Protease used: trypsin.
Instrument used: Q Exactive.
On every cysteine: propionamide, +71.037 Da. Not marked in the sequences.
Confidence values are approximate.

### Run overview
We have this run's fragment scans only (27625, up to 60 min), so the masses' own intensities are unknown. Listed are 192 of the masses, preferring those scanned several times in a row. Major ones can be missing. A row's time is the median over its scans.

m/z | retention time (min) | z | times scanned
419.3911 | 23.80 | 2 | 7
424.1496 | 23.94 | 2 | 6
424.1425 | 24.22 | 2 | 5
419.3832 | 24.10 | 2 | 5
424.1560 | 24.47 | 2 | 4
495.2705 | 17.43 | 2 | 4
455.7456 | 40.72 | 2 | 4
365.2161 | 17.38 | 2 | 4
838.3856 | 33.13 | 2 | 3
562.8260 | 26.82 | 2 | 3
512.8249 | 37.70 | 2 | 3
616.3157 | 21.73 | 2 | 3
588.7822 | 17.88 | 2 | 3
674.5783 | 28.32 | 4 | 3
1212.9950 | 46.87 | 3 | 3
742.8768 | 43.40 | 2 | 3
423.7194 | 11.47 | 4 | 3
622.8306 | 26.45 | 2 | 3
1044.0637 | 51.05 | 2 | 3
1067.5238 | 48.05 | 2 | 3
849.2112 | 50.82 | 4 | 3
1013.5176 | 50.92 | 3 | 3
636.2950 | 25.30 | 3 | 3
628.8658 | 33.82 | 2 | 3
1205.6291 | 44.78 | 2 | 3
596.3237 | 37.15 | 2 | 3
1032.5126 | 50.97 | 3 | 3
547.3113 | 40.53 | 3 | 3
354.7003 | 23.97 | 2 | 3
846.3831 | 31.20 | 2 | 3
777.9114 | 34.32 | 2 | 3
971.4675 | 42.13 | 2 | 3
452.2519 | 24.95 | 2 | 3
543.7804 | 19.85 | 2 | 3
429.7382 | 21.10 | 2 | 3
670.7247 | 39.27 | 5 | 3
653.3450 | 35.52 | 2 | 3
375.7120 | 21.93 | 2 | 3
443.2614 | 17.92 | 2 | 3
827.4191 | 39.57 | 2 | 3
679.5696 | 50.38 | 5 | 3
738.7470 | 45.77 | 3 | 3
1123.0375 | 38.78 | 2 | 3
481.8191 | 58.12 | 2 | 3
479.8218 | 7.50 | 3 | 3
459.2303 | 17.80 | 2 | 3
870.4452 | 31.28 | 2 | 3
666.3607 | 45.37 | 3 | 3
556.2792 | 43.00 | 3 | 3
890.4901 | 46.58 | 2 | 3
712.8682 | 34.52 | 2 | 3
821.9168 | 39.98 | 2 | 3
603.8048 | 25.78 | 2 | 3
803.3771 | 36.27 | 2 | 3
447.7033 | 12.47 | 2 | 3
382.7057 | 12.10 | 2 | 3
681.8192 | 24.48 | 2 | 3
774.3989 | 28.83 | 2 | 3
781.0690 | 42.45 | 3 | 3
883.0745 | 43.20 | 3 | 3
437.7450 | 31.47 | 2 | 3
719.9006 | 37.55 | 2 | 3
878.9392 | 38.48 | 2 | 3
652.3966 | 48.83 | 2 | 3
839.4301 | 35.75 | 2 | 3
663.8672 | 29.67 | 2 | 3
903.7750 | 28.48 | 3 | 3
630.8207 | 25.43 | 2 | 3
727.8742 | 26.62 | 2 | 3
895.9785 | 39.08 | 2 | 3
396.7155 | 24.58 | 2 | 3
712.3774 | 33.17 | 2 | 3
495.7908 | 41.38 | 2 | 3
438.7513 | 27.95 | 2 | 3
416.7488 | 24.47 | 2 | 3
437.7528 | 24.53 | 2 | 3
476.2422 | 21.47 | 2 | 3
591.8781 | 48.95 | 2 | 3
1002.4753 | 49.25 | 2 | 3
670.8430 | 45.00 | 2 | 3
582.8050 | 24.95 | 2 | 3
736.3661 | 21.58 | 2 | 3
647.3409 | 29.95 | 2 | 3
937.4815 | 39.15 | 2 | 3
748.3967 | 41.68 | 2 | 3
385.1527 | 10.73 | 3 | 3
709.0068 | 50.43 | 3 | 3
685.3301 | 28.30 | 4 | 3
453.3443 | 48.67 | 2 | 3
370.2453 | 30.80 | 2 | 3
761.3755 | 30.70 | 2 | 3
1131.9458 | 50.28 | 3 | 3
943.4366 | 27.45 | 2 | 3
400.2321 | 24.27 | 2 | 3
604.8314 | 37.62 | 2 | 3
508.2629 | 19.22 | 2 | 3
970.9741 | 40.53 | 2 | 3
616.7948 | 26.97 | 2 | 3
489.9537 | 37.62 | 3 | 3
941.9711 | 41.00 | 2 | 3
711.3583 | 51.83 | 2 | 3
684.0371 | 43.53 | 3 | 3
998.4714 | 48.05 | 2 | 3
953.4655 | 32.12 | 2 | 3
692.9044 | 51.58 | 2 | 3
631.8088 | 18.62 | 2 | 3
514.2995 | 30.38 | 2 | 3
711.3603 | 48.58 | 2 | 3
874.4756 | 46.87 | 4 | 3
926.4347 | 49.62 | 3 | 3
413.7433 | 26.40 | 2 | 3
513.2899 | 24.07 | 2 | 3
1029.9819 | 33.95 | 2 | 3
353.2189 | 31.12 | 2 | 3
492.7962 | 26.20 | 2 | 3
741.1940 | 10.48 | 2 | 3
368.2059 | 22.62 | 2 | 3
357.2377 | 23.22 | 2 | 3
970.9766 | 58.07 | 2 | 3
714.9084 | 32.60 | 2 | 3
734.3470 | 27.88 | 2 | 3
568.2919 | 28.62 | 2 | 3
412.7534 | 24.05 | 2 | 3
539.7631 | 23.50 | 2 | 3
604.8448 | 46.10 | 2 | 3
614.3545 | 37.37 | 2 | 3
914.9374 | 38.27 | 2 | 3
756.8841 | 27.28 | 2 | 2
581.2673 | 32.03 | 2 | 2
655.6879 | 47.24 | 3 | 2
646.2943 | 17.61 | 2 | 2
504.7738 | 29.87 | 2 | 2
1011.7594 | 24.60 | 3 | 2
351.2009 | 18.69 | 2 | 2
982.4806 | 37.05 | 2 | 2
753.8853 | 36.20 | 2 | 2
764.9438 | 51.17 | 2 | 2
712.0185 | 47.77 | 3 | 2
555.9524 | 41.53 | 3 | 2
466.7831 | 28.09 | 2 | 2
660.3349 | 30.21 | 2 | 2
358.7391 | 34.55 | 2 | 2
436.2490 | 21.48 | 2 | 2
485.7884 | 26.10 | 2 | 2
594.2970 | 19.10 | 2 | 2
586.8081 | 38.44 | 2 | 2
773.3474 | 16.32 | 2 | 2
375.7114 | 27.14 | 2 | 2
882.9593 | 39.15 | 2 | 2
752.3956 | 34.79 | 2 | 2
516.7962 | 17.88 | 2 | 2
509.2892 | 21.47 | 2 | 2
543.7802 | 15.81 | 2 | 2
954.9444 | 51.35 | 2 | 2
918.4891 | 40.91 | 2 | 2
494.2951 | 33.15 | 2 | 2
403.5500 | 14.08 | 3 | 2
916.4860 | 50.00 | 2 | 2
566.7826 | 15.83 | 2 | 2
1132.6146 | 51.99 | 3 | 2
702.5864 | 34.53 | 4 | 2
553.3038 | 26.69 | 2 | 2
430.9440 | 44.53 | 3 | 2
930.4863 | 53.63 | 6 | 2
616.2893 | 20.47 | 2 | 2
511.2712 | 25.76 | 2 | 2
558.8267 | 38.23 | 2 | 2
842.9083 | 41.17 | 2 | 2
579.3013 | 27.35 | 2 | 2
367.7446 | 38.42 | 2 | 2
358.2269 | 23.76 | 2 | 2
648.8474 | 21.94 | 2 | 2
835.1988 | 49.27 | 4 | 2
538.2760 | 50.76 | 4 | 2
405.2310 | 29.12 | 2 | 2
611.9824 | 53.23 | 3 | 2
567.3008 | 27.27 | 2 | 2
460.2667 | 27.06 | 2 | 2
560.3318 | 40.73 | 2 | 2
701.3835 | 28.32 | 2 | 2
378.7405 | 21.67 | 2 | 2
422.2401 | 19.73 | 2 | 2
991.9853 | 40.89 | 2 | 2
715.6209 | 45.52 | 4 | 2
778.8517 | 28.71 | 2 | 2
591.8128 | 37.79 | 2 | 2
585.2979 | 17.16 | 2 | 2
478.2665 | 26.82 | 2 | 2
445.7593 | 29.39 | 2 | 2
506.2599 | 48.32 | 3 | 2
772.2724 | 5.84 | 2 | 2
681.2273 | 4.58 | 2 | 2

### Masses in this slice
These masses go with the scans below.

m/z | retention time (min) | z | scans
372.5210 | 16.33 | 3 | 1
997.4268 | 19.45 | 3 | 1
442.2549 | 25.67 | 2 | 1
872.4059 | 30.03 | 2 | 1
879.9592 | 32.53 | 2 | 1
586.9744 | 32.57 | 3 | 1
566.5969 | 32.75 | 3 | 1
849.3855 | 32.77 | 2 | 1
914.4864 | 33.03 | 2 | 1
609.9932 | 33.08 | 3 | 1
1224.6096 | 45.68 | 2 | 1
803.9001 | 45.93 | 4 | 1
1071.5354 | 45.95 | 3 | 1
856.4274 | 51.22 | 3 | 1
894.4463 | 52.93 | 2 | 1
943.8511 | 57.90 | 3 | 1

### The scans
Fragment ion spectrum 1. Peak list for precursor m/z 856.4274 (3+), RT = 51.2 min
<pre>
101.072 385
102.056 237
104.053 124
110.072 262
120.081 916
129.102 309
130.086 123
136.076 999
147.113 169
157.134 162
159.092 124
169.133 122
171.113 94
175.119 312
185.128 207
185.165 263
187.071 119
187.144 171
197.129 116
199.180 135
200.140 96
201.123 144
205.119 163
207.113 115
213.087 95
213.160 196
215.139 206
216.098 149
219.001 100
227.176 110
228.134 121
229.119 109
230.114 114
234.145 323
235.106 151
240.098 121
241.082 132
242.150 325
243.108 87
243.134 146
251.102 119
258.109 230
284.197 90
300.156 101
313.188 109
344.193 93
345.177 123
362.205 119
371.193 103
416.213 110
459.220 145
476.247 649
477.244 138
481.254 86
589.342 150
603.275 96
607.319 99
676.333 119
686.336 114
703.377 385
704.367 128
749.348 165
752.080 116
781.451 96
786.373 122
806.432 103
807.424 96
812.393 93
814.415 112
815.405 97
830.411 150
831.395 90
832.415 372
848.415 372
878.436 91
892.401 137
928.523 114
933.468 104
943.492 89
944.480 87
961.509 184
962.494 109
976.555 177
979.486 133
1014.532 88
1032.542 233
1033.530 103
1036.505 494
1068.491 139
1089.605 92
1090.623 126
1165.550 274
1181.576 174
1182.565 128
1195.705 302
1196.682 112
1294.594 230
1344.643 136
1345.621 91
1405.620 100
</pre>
Peptide candidates:
* FSSQGEIVLALQEEGFENINQSK (prob. 0.99)
Assigned peaks: 120.081 F immonium | 476.247 y4 | 1036.505 y9 | 101.072 Q immonium | 703.377 y6 | 832.415 y7 | 848.415 b8 | 234.145 y2 | 129.102 y1-H2O | 1165.550 y10 | 102.056 E immonium | 1032.542 b10 | 1294.594 y11 | 961.509 b9 | 147.113 y1 | 749.348 b7 | 235.106 b2 | 830.411 b8-H2O | 459.220 y4-NH3 | 979.486 y8 | 345.177 y3-NH3 | 130.086 y1-NH3 | 362.205 y3 | 207.113 a2 | 230.114 y4-NH3 2+ | 814.415 y7-H2O | 313.188 int ALQ | 371.193 int LQE | 300.156 int GEI | 1405.620 y12-NH3 | 344.193 y3-H2O | 831.395 b8-NH3 | 284.197 int VLA | 943.492 b9-H2O | 1014.532 b10-H2O | 944.480 b9-NH3

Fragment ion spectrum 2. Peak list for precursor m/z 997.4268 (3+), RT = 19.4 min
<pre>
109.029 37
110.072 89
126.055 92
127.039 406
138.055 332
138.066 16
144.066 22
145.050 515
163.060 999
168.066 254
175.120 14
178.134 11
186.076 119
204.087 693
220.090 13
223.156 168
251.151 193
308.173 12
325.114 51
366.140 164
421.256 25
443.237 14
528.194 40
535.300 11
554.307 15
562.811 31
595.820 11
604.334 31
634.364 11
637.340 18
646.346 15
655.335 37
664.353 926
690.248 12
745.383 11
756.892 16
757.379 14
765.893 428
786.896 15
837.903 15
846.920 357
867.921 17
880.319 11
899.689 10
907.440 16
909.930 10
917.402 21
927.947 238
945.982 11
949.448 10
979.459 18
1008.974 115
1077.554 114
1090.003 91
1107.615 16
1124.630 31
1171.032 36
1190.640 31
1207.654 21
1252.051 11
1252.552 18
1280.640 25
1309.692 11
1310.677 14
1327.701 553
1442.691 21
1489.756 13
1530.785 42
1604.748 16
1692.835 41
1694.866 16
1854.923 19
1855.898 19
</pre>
Peptide candidates: unknown

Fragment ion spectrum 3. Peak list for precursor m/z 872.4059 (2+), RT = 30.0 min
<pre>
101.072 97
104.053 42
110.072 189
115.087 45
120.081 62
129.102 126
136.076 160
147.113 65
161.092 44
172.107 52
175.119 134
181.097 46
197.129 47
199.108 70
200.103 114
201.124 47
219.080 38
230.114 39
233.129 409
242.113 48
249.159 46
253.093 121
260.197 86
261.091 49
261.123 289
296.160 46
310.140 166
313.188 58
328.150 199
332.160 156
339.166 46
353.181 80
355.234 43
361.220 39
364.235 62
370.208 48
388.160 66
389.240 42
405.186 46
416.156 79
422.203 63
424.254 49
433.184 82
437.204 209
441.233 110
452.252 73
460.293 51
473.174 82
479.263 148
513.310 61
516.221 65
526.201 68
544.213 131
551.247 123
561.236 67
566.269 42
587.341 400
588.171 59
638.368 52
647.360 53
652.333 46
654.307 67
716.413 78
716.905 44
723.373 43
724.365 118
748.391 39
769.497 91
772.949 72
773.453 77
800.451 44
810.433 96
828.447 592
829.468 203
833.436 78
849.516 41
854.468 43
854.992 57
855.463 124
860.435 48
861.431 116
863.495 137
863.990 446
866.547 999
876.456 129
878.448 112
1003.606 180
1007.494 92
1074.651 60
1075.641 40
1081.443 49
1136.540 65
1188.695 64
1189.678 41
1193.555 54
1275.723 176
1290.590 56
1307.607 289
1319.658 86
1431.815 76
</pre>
Peptide candidates:
* LLHDPATQMEGNPYAS (prob. 0.99)
Assigned peaks: 1307.607 b12 | 437.204 y4 | 110.072 H immonium | 136.076 Y immonium | 479.263 b4 | 876.456 b8 | 551.247 y5 | 101.072 Q immonium | 1007.494 b9 | 654.307 b12 2+ | 1136.540 b10 | 364.235 b3 | 1290.590 b12-NH3 | 1193.555 b11 | 647.360 b6 | 104.053 M immonium | 748.391 b7

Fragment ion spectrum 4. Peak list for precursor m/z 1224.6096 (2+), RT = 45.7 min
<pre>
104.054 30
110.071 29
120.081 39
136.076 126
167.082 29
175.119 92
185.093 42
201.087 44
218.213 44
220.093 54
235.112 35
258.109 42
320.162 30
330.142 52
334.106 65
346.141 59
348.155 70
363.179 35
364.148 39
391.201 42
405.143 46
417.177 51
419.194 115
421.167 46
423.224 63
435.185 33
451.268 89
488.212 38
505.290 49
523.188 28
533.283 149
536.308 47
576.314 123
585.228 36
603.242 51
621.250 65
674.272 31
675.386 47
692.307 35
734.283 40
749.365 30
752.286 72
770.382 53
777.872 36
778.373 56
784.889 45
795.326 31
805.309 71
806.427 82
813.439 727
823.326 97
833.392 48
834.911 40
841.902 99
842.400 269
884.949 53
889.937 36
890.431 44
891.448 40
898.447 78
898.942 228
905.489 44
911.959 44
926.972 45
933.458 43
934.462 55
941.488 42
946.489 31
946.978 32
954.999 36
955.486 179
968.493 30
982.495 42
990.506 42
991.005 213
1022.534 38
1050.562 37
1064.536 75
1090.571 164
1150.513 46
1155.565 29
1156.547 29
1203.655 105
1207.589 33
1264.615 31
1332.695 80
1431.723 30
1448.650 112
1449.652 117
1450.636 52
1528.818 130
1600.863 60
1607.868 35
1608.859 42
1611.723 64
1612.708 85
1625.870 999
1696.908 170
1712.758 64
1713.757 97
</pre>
Peptide candidates:
* MSDAPSYAPPVEIGQVMVGGTVSR (prob. 0.90)
Assigned peaks: 1625.870 y16 | 813.439 y16 2+ | 1696.908 y17 | 1090.571 y11 | 1528.818 y15 | 136.076 Y immonium | 576.314 y6 | 419.194 int APSY | 1203.655 y12 | 823.326 b8 | 175.119 y1 | 806.427 y8 | 1332.695 y13 | 752.286 b7 | 348.155 int PSY | 334.106 b3 | 423.224 int PPVE | 675.386 y7 | 536.308 int PPVEI | 405.143 b4 | 905.489 y9 | 1608.859 y16-NH3 | 185.093 int PS | 734.283 b7-H2O | 1022.534 y20 2+ | 1607.868 y16-H2O | 104.054 M immonium | 167.082 int PS-H2O
Probable co-eluting peptide: EAYAADITYGTNNEYGFDYLR/2 at m/z 1223.55, with 201.087 b2 | 364.148 b3 | 435.185 b4 | 451.268 y3 | 621.250 b6 | 770.382 y6 | 1448.650 y12 | 1712.758 y14

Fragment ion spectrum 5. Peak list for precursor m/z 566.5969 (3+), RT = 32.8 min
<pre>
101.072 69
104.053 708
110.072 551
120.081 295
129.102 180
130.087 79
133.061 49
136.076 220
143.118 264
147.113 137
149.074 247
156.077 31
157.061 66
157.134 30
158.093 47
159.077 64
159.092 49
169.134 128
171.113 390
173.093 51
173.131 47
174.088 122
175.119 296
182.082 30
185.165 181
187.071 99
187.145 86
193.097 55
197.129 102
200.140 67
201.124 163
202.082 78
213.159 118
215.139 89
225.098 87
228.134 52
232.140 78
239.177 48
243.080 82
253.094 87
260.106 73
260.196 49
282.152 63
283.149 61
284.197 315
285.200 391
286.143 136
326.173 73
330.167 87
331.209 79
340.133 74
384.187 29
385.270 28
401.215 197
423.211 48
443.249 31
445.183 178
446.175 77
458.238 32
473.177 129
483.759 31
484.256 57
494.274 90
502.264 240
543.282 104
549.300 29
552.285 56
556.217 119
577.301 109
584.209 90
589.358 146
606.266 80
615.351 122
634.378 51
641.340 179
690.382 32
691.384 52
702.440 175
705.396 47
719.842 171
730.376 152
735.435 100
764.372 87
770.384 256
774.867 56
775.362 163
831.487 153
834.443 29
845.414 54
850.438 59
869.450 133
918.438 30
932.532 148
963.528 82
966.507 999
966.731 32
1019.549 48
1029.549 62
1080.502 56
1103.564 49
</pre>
Peptide candidates:
* MQGYDHPVEFYVGR (prob. 0.99)
Assigned peaks: 966.507 y8 | 104.053 M immonium | 110.072 H immonium | 175.119 y1 | 120.081 F immonium | 770.384 y6 | 136.076 Y immonium | 641.340 y5 | 719.842 y12 2+ | 775.362 y13-NH3 2+ | 869.450 y7 | 473.177 int GYDH | 543.282 y9-H2O 2+ | 494.274 y4 | 243.080 b2-NH3 | 331.209 y3 | 232.140 y2 | 326.173 int PVE | 260.106 b2 | 101.072 Q immonium | 552.285 y9 2+ | 774.867 y13-H2O 2+ | 1103.564 y9 | 158.093 y1-NH3 | 483.759 y8 2+

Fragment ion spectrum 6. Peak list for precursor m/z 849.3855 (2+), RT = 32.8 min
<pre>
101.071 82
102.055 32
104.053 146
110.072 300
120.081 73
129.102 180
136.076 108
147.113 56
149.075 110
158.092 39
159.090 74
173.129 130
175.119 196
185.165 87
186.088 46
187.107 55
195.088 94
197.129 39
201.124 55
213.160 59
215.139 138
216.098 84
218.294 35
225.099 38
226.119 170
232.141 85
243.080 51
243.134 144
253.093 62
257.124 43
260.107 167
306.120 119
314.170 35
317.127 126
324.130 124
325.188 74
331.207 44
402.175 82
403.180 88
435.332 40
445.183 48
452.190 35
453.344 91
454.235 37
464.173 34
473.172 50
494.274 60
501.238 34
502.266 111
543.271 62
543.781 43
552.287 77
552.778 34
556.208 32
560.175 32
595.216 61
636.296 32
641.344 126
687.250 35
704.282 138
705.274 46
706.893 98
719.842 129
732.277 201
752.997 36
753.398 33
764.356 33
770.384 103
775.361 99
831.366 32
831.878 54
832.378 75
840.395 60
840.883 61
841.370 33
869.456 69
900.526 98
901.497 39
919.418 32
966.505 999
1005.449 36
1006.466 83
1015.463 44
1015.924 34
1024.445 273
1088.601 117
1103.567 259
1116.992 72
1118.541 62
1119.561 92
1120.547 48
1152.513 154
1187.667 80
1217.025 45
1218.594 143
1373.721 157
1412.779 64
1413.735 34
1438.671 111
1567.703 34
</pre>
Same neutral mass as scan 5, in a different charge state and at about the same time. Shared peaks include that scan's y4, y5, y6, y7, y8, y9, y9 2+ and y12 2+.
Peptide candidates:
* MQGYDHPVEFYVGR (prob. 0.90)
Assigned peaks: 966.505 y8 | 110.072 H immonium | 1103.567 y9 | 732.277 b6 | 175.119 y1 | 260.107 b2 | 104.053 M immonium | 1218.594 y10 | 704.282 a6 | 719.842 y12 2+ | 641.344 y5 | 317.127 b3 | 1438.671 y12 | 136.076 Y immonium | 770.384 y6 | 775.361 y13-NH3 2+ | 232.141 y2 | 101.071 Q immonium | 552.287 y9 2+ | 120.081 F immonium | 869.456 y7 | 253.093 int DH | 595.216 b5 | 840.883 precursor-NH3 2+ | 494.274 y4 | 840.395 precursor-H2O 2+ | 243.080 b2-NH3 | 186.088 int QG | 331.207 y3 | 197.129 int PV | 158.092 y1-NH3 | 225.099 int DH-CO | 102.055 E immonium

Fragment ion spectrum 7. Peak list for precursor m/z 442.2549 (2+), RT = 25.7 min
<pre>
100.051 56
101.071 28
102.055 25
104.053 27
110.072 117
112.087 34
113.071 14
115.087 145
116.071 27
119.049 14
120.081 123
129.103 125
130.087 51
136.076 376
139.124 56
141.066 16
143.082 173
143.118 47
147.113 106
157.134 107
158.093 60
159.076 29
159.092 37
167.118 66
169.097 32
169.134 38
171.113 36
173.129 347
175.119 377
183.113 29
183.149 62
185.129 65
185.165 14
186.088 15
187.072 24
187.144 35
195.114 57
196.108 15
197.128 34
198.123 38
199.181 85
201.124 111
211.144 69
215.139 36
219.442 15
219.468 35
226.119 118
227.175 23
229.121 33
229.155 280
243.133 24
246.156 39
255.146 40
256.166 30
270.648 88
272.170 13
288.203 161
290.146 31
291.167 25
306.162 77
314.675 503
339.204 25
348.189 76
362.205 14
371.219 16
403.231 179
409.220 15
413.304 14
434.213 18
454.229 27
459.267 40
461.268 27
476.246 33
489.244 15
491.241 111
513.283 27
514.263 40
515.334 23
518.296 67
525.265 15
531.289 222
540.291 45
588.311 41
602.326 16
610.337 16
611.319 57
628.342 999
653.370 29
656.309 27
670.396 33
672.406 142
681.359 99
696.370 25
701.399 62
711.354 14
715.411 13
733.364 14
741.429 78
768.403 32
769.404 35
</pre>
Peptide candidates:
* AALPQLDR (prob. 0.99)
Assigned peaks: 628.342 y5 | 314.675 y5 2+ | 175.119 y1 | 531.289 y4 | 403.231 y3 | 143.082 b2 | 115.087 a2 | 741.429 y6 | 306.162 y5-NH3 2+ | 158.093 y1-NH3 | 611.319 y5-NH3 | 514.263 y4-NH3 | 112.087 R-NH3 immonium | 290.146 y2 | 256.166 b3 | 101.071 Q immonium | 513.283 y4-H2O | 454.229 int PQLD | 339.204 int LPQ | 371.219 y6 2+ | 610.337 y5-H2O

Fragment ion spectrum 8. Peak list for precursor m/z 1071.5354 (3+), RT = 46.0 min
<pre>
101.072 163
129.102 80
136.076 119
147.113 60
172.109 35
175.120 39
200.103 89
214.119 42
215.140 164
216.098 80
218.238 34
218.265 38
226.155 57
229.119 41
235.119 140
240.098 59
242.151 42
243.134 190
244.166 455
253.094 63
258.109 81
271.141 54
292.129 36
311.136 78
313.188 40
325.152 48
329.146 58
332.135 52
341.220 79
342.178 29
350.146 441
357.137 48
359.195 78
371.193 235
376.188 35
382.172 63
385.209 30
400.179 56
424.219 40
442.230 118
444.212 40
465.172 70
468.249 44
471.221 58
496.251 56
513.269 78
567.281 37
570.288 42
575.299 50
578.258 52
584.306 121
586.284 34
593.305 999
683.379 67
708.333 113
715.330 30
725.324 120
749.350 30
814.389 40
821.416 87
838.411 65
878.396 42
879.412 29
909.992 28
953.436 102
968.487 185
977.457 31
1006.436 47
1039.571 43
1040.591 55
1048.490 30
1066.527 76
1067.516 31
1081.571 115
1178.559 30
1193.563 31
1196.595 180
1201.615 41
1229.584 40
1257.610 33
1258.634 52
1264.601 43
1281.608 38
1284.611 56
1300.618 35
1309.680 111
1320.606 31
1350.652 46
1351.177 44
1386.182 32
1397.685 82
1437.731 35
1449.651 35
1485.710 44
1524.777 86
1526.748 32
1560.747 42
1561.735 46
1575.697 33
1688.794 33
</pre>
Peptide candidates:
* IEQAAAVENDKDLYQSQLDIFLDPHDPK (prob. 0.99)
Assigned peaks: 593.305 y5 | 244.166 y2 | 350.146 int DPH | 371.193 b3 | 243.134 b2 | 968.487 y8 | 1196.595 y10 | 215.140 a2 | 101.072 Q immonium | 235.119 int PH | 584.306 b6 | 136.076 Y immonium | 442.230 b4 | 1081.571 y9 | 708.333 y6 | 1309.680 y11 | 200.103 int QA | 821.416 y7 | 1524.777 y13 | 1397.685 b13 | 258.109 int EQ | 216.098 int QS | 129.102 y1-H2O | 359.195 y3 | 513.269 b5 | 311.136 int EQA-H2O | 1066.527 b19 2+ | 465.172 int DPHD | 683.379 b7 | 253.094 int HD | 147.113 y1 | 240.098 int EQ-H2O | 329.146 int EQA | 226.155 y2-H2O | 496.251 y4 | 1284.611 b12 | 271.141 int QAA | 575.299 y5-H2O | 1350.652 y23 2+ | 1485.710 y26 2+ | 214.119 int AAA | 242.151 int QL | 1560.747 b14 | 229.119 int VE | 313.188 int AAAV | 424.219 b4-H2O | 444.212 int SQLD | 567.281 b6-NH3 | 292.129 int YQ | 376.188 int DIF | 1437.731 y12 | 172.109 int QA-CO | 1688.794 b15 | 1386.182 y24 2+ | 342.178 int QAAA | 879.412 b16-H2O 2+

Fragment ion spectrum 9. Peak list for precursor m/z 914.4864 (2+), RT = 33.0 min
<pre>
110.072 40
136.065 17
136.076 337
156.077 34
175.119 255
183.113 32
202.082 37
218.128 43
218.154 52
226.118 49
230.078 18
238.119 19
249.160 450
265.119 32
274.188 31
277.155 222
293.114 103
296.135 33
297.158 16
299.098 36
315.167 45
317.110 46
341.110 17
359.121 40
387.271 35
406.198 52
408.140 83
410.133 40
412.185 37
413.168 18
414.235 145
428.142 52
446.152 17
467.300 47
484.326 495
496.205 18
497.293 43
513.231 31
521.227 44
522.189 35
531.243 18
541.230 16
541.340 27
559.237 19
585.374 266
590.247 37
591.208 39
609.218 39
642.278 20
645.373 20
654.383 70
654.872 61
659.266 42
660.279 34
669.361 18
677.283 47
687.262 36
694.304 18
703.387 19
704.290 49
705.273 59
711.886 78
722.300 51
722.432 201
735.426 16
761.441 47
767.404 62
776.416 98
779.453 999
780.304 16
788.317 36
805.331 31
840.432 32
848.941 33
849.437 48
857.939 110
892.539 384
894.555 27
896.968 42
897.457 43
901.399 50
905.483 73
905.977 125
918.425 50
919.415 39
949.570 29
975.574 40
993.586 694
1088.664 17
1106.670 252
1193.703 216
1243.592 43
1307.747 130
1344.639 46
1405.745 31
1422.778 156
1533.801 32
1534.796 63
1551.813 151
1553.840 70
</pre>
Peptide candidates:
* IYEDNSLTIGHTPLVR (prob. 0.99)
Assigned peaks: 779.453 y7 | 993.586 y9 | 484.326 y4 | 249.160 a2 | 892.539 y8 | 136.076 Y immonium | 585.374 y5 | 175.119 y1 | 1106.670 y10 | 277.155 b2 | 1193.703 y11 | 722.432 y6 | 1422.778 y13 | 1551.813 y14 | 1307.747 y12 | 905.977 precursor-NH3 2+ | 857.939 y15 2+ | 293.114 int YE | 776.416 y14 2+ | 408.140 int YED | 711.886 y13 2+ | 905.483 precursor-H2O 2+ | 654.383 y12 2+ | 1534.796 y14-NH3 | 767.404 y14-H2O 2+ | 705.273 b6-NH3 | 406.198 b3 | 722.300 b6 | 918.425 b8-H2O | 704.290 b6-H2O | 849.437 y15-NH3 2+ | 761.441 y7-H2O | 467.300 y4-NH3 | 1344.639 b12 | 317.110 int DNS | 315.167 int NSL | 521.227 b4 | 497.293 y9 2+ | 1243.592 b11 | 359.121 int EDN | 975.574 y9-H2O | 110.072 H immonium | 919.415 b8-NH3 | 202.082 int NS | 299.098 int DNS-H2O | 387.271 y3 | 296.135 int GHT | 848.941 y15-H2O 2+ | 1533.801 y14-H2O | 265.119 int YE-CO | 274.188 y2 | 1405.745 y13-NH3 | 645.373 y12-H2O 2+ | 694.304 a6 | 230.078 int DN | 1088.664 y10-H2O | 446.152 int EDNS | 341.110 int EDN-H2O | 297.158 int NSL-H2O

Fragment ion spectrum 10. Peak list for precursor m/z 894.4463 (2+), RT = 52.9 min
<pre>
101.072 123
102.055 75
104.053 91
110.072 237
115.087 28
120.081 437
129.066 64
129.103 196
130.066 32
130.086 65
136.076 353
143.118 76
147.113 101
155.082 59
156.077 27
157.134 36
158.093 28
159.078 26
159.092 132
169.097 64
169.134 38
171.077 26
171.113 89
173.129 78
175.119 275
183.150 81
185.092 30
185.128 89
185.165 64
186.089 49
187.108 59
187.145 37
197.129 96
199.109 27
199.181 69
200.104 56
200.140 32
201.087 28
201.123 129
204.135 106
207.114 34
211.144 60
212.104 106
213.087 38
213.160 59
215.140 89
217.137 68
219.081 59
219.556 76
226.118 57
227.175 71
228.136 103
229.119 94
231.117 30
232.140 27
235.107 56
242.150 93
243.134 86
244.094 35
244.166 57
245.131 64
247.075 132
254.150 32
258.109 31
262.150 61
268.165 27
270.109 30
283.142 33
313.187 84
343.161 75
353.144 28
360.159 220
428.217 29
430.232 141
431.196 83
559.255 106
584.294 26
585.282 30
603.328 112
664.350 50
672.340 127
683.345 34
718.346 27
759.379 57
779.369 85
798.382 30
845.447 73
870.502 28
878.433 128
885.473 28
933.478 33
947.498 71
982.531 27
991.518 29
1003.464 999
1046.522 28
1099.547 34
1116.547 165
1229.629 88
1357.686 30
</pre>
Peptide candidates:
* DMLAQLIPGMDVSGQGR (prob. 0.99)
Assigned peaks: 1003.464 y10 | 175.119 y1 | 360.159 b3 | 1116.547 y11 | 247.075 b2 | 672.340 b6 | 101.072 Q immonium | 559.255 b5 | 104.053 M immonium | 1229.629 y12 | 313.187 int LAQ | 431.196 b4 | 219.081 a2 | 1357.686 y13 | 158.093 y1-NH3 | 232.140 y2 | 718.346 y7 | 268.165 int IPG

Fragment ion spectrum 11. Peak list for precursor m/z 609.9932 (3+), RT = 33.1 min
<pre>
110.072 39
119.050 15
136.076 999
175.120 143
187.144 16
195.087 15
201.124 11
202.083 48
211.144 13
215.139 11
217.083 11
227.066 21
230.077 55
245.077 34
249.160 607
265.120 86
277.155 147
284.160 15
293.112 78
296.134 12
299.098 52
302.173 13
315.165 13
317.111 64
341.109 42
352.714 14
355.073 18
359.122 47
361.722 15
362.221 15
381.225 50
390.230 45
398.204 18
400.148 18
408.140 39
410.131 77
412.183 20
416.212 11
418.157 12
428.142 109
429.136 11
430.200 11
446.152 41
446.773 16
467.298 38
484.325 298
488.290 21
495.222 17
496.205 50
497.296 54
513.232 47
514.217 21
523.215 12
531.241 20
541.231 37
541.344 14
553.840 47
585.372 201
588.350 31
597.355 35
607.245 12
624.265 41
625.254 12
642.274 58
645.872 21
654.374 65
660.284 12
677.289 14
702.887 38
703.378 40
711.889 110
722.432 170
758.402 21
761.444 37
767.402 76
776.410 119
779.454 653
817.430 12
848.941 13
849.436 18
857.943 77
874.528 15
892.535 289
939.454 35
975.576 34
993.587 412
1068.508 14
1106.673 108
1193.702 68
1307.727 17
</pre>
The same neutral mass as scan 9, in a different charge state and at about the same time. Recurring here: scan 9's y9, y9 2+, y10, y11, y12 2+, y13 2+, y14 2+ and y15 2+.
Peptide candidates:
* IYEDNSLTIGHTPLVR (prob. 0.99)
Assigned peaks: 136.076 Y immonium | 779.454 y7 | 249.160 a2 | 993.587 y9 | 484.325 y4 | 892.535 y8 | 585.372 y5 | 722.432 y6 | 277.155 b2 | 175.120 y1 | 776.410 y14 2+ | 711.889 y13 2+ | 1106.673 y10 | 265.120 int YE-CO | 293.112 int YE | 857.943 y15 2+ | 767.402 y14-H2O 2+ | 1193.702 y11 | 654.374 y12 2+ | 317.111 int DNS | 230.077 int DN | 497.296 y9 2+ | 299.098 int DNS-H2O | 381.225 y7-H2O 2+ | 202.083 int NS | 553.840 y10 2+ | 359.122 int EDN | 390.230 y7 2+ | 341.109 int EDN-H2O | 446.152 int EDNS | 703.378 y13-NH3 2+ | 408.140 int YED | 110.072 H immonium | 467.298 y4-NH3 | 702.887 y13-H2O 2+ | 761.444 y7-H2O | 597.355 y11 2+ | 245.077 int ED | 975.576 y9-H2O | 588.350 y11-H2O 2+ | 488.290 y9-H2O 2+ | 227.066 int ED-H2O | 849.436 y15-NH3 2+ | 187.144 int LT-CO | 446.773 y8 2+ | 195.087 int GH | 361.722 y6 2+ | 874.528 y8-H2O | 284.160 int SLT-H2O | 352.714 y6-H2O 2+ | 315.165 int NSL | 302.173 int SLT | 211.144 int PL | 848.941 y15-H2O 2+ | 296.134 int GHT | 217.083 int ED-CO | 201.124 int SL | 215.139 int LT | 416.212 int NSLT

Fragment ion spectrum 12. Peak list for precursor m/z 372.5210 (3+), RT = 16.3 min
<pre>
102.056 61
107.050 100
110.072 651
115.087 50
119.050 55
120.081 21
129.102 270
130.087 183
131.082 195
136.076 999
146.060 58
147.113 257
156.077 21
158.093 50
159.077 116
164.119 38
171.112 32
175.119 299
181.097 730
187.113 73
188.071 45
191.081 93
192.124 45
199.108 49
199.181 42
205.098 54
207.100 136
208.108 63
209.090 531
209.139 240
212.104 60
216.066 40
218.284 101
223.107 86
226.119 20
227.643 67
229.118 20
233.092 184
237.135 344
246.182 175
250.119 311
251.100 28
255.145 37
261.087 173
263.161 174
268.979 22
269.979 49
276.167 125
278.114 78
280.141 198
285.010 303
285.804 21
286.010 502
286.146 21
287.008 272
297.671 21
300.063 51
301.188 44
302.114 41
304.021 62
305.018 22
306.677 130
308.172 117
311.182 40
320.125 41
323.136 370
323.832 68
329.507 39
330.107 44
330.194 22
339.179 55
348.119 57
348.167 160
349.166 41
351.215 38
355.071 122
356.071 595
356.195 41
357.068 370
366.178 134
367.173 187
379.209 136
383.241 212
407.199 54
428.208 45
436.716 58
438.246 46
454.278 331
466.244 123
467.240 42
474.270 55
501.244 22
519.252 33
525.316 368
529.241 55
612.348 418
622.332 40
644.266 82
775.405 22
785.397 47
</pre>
Peptide candidates:
* EPNYSAAHVK (prob. 0.99)
Assigned peaks: 136.076 Y immonium | 110.072 H immonium | 209.090 b2-H2O | 612.348 y6 | 323.136 b3-H2O | 525.316 y5 | 454.278 y4 | 129.102 y1-H2O | 147.113 y1 | 383.241 y3 | 280.141 int AAH | 367.173 int SAAH | 130.087 y1-NH3 | 246.182 y2 | 263.161 y5 2+ | 379.209 int AAHV | 306.677 y6 2+ | 308.172 int AHV | 644.266 b6-H2O | 227.643 y4 2+ | 102.056 a1 | 436.716 y8-NH3 2+ | 199.108 a2 | 192.124 y3 2+ | 329.507 y9 3+ | 775.405 y7 | 297.671 y6-H2O 2+

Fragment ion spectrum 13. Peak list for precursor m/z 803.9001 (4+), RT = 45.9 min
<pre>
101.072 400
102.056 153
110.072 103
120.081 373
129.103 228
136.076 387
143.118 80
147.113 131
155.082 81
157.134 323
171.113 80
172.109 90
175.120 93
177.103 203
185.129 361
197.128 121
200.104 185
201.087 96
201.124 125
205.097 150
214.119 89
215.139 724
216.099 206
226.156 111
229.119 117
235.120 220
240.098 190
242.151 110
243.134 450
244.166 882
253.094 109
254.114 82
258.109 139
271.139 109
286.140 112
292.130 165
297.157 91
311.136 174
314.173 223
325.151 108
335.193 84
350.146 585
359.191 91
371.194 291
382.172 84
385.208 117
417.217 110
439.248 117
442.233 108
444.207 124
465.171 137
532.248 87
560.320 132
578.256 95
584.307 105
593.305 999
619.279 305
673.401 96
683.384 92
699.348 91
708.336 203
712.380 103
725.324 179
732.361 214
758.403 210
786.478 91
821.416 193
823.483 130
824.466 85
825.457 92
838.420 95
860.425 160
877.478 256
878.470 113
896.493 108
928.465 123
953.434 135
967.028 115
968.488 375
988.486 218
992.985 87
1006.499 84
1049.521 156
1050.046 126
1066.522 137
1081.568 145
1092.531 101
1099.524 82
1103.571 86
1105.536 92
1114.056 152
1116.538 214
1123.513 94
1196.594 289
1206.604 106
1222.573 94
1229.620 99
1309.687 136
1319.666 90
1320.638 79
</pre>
Same neutral mass as scan 8, at another charge and at about the same time. Recurring here: scan 8's y3, y5, y6, y7, y8, y9, y10 and y11.
Peptide candidates:
* IEQAAAVENDKDLYQSQLDIFLDPHDPK (prob. 0.99)
Assigned peaks: 593.305 y5 | 244.166 y2 | 215.139 a2 | 350.146 int DPH | 243.134 b2 | 101.072 Q immonium | 136.076 Y immonium | 968.488 y8 | 120.081 F immonium | 371.194 b3 | 1196.594 y10 | 129.103 y1-H2O | 708.336 y6 | 821.416 y7 | 102.056 E immonium | 1114.056 b20-H2O 2+ | 1081.568 y9 | 465.171 int DPHD | 1066.522 b19 2+ | 1309.687 y11 | 147.113 y1 | 444.207 int SQLD | 226.156 y2-H2O | 242.151 int AAV | 271.139 int QAA | 442.233 b4 | 584.307 b6 | 110.072 H immonium | 683.384 b7 | 297.157 y5 2+ | 699.348 b13 2+ | 359.191 y3 | 214.119 int AAA

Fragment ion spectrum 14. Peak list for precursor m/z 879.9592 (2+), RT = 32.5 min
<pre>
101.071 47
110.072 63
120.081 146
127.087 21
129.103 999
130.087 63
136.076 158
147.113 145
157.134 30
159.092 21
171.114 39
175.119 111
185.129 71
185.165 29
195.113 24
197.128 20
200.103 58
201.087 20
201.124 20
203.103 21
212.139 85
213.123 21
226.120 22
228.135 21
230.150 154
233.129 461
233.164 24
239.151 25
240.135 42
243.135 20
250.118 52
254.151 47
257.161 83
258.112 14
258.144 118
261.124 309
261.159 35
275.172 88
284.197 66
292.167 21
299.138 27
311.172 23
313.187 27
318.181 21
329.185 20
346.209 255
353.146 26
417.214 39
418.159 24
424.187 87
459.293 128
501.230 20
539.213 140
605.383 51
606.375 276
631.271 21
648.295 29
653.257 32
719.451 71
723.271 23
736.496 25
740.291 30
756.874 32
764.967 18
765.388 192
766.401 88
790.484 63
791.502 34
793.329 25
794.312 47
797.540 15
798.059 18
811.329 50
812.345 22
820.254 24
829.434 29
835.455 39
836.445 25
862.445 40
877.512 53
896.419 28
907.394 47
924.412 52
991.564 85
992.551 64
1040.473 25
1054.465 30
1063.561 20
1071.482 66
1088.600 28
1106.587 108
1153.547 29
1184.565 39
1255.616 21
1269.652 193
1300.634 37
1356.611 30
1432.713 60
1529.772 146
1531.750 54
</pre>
Peptide candidates:
* TKPYYDNSALFIAQK (prob. 0.99)
Assigned peaks: 129.103 y1-H2O | 346.209 y3 | 1269.652 y11 | 765.388 y13 2+ | 136.076 Y immonium | 230.150 b2 | 120.081 F immonium | 1529.772 y13 | 147.113 y1 | 539.213 int PYYD | 459.293 y4 | 258.144 y2-NH3 | 1106.587 y10 | 275.172 y2 | 424.187 int PYY | 991.564 y9 | 212.139 b2-H2O | 257.161 y2-H2O | 719.451 y6 | 130.087 y1-NH3 | 790.484 y7 | 1432.713 y12 | 877.512 y8 | 101.071 Q immonium | 1300.634 b11 | 756.874 y13-NH3 2+ | 653.257 int PYYDN | 740.291 int PYYDNS | 829.434 y14 2+ | 1153.547 b10 | 313.187 int IAQ | 1040.473 b9 | 213.123 b2-NH3 | 329.185 y3-NH3

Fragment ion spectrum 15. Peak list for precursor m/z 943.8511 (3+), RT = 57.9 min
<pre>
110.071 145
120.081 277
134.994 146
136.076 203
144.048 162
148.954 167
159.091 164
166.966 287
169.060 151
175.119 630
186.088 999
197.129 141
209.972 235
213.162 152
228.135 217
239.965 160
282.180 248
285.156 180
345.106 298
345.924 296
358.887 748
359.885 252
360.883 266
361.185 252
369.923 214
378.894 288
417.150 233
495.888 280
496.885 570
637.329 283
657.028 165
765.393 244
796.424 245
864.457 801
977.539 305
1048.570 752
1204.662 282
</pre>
Peptide candidates:
* GQVPALLLDDGSLLTEGVAIVQYLADR at M+3 (prob. 0.90)
Assigned peaks: 186.088 b2 | 864.457 y7 | 1048.570 y9 | 175.119 y1 | 977.539 y8 | 637.329 y5 | 1204.662 y11 | 361.185 y3 | 282.180 int PAL | 765.393 y6 | 228.135 int QV | 136.076 Y immonium | 285.156 b3 | 169.060 b2-NH3 | 197.129 int VP

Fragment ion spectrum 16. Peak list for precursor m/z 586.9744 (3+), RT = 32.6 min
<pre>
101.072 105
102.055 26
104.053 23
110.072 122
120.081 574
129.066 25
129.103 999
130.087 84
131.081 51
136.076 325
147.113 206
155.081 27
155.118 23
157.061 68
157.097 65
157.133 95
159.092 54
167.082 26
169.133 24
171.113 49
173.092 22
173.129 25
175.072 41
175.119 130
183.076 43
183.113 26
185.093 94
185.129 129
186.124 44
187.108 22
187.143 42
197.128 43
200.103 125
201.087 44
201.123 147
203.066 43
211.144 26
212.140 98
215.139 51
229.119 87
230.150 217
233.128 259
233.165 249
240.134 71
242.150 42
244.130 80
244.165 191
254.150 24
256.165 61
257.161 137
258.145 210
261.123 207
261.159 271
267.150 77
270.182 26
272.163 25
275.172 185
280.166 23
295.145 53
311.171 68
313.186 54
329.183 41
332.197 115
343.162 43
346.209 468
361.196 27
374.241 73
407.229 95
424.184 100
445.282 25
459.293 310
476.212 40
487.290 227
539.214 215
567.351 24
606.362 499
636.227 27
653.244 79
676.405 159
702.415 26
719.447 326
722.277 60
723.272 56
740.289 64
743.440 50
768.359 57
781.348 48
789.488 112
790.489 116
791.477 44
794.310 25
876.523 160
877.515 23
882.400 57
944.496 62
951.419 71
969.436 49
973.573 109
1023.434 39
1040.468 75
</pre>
The same neutral mass as scan 14, in a different charge state and at about the same time. Shared peaks include that scan's b9, y1, y2, y3, y4, y6, y7 and y8.
Peptide candidates:
* TKPYYDNSALFIAQK (prob. 0.99)
Assigned peaks: 129.103 y1-H2O | 120.081 F immonium | 606.362 y5 | 346.209 y3 | 719.447 y6 | 136.076 Y immonium | 459.293 y4 | 230.150 b2 | 539.214 int PYYD | 258.145 y2-NH3 | 147.113 y1 | 275.172 y2 | 257.161 y2-H2O | 790.489 y7 | 332.197 int ALF | 101.072 Q immonium | 424.184 int PYY | 212.140 b2-H2O | 130.087 y1-NH3 | 1040.468 b9 | 374.241 int LFI | 951.419 b8-H2O | 740.289 int PYYDNS | 768.359 b6 | 882.400 b7 | 313.186 int IAQ | 969.436 b8 | 329.183 y3-NH3 | 476.212 b8-H2O 2+ | 1023.434 b9-NH3 | 702.415 y6-NH3 | 272.163 int SAL | 445.282 int ALFI | 254.150 int SAL-H2O | 877.515 y8

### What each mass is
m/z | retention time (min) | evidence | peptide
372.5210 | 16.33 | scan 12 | EPNYSAAHVK
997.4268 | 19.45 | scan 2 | unknown
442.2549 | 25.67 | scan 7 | AALPQLDR
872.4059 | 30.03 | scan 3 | LLHDPATQMEGNPYAS
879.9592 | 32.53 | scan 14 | TKPYYDNSALFIAQK
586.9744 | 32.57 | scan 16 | TKPYYDNSALFIAQK
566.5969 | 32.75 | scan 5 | MQGYDHPVEFYVGR
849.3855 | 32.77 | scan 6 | MQGYDHPVEFYVGR
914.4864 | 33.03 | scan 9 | IYEDNSLTIGHTPLVR
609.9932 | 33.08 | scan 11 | IYEDNSLTIGHTPLVR
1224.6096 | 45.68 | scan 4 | MSDAPSYAPPVEIGQVMVGGTVSR
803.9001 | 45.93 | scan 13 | IEQAAAVENDKDLYQSQLDIFLDPHDPK
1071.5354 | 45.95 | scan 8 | IEQAAAVENDKDLYQSQLDIFLDPHDPK
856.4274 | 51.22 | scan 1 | FSSQGEIVLALQEEGFENINQSK
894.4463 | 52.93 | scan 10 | DMLAQLIPGMDVSGQGR
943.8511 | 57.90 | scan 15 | GQVPALLLDDGSLLTEGVAIVQYLADR at M+3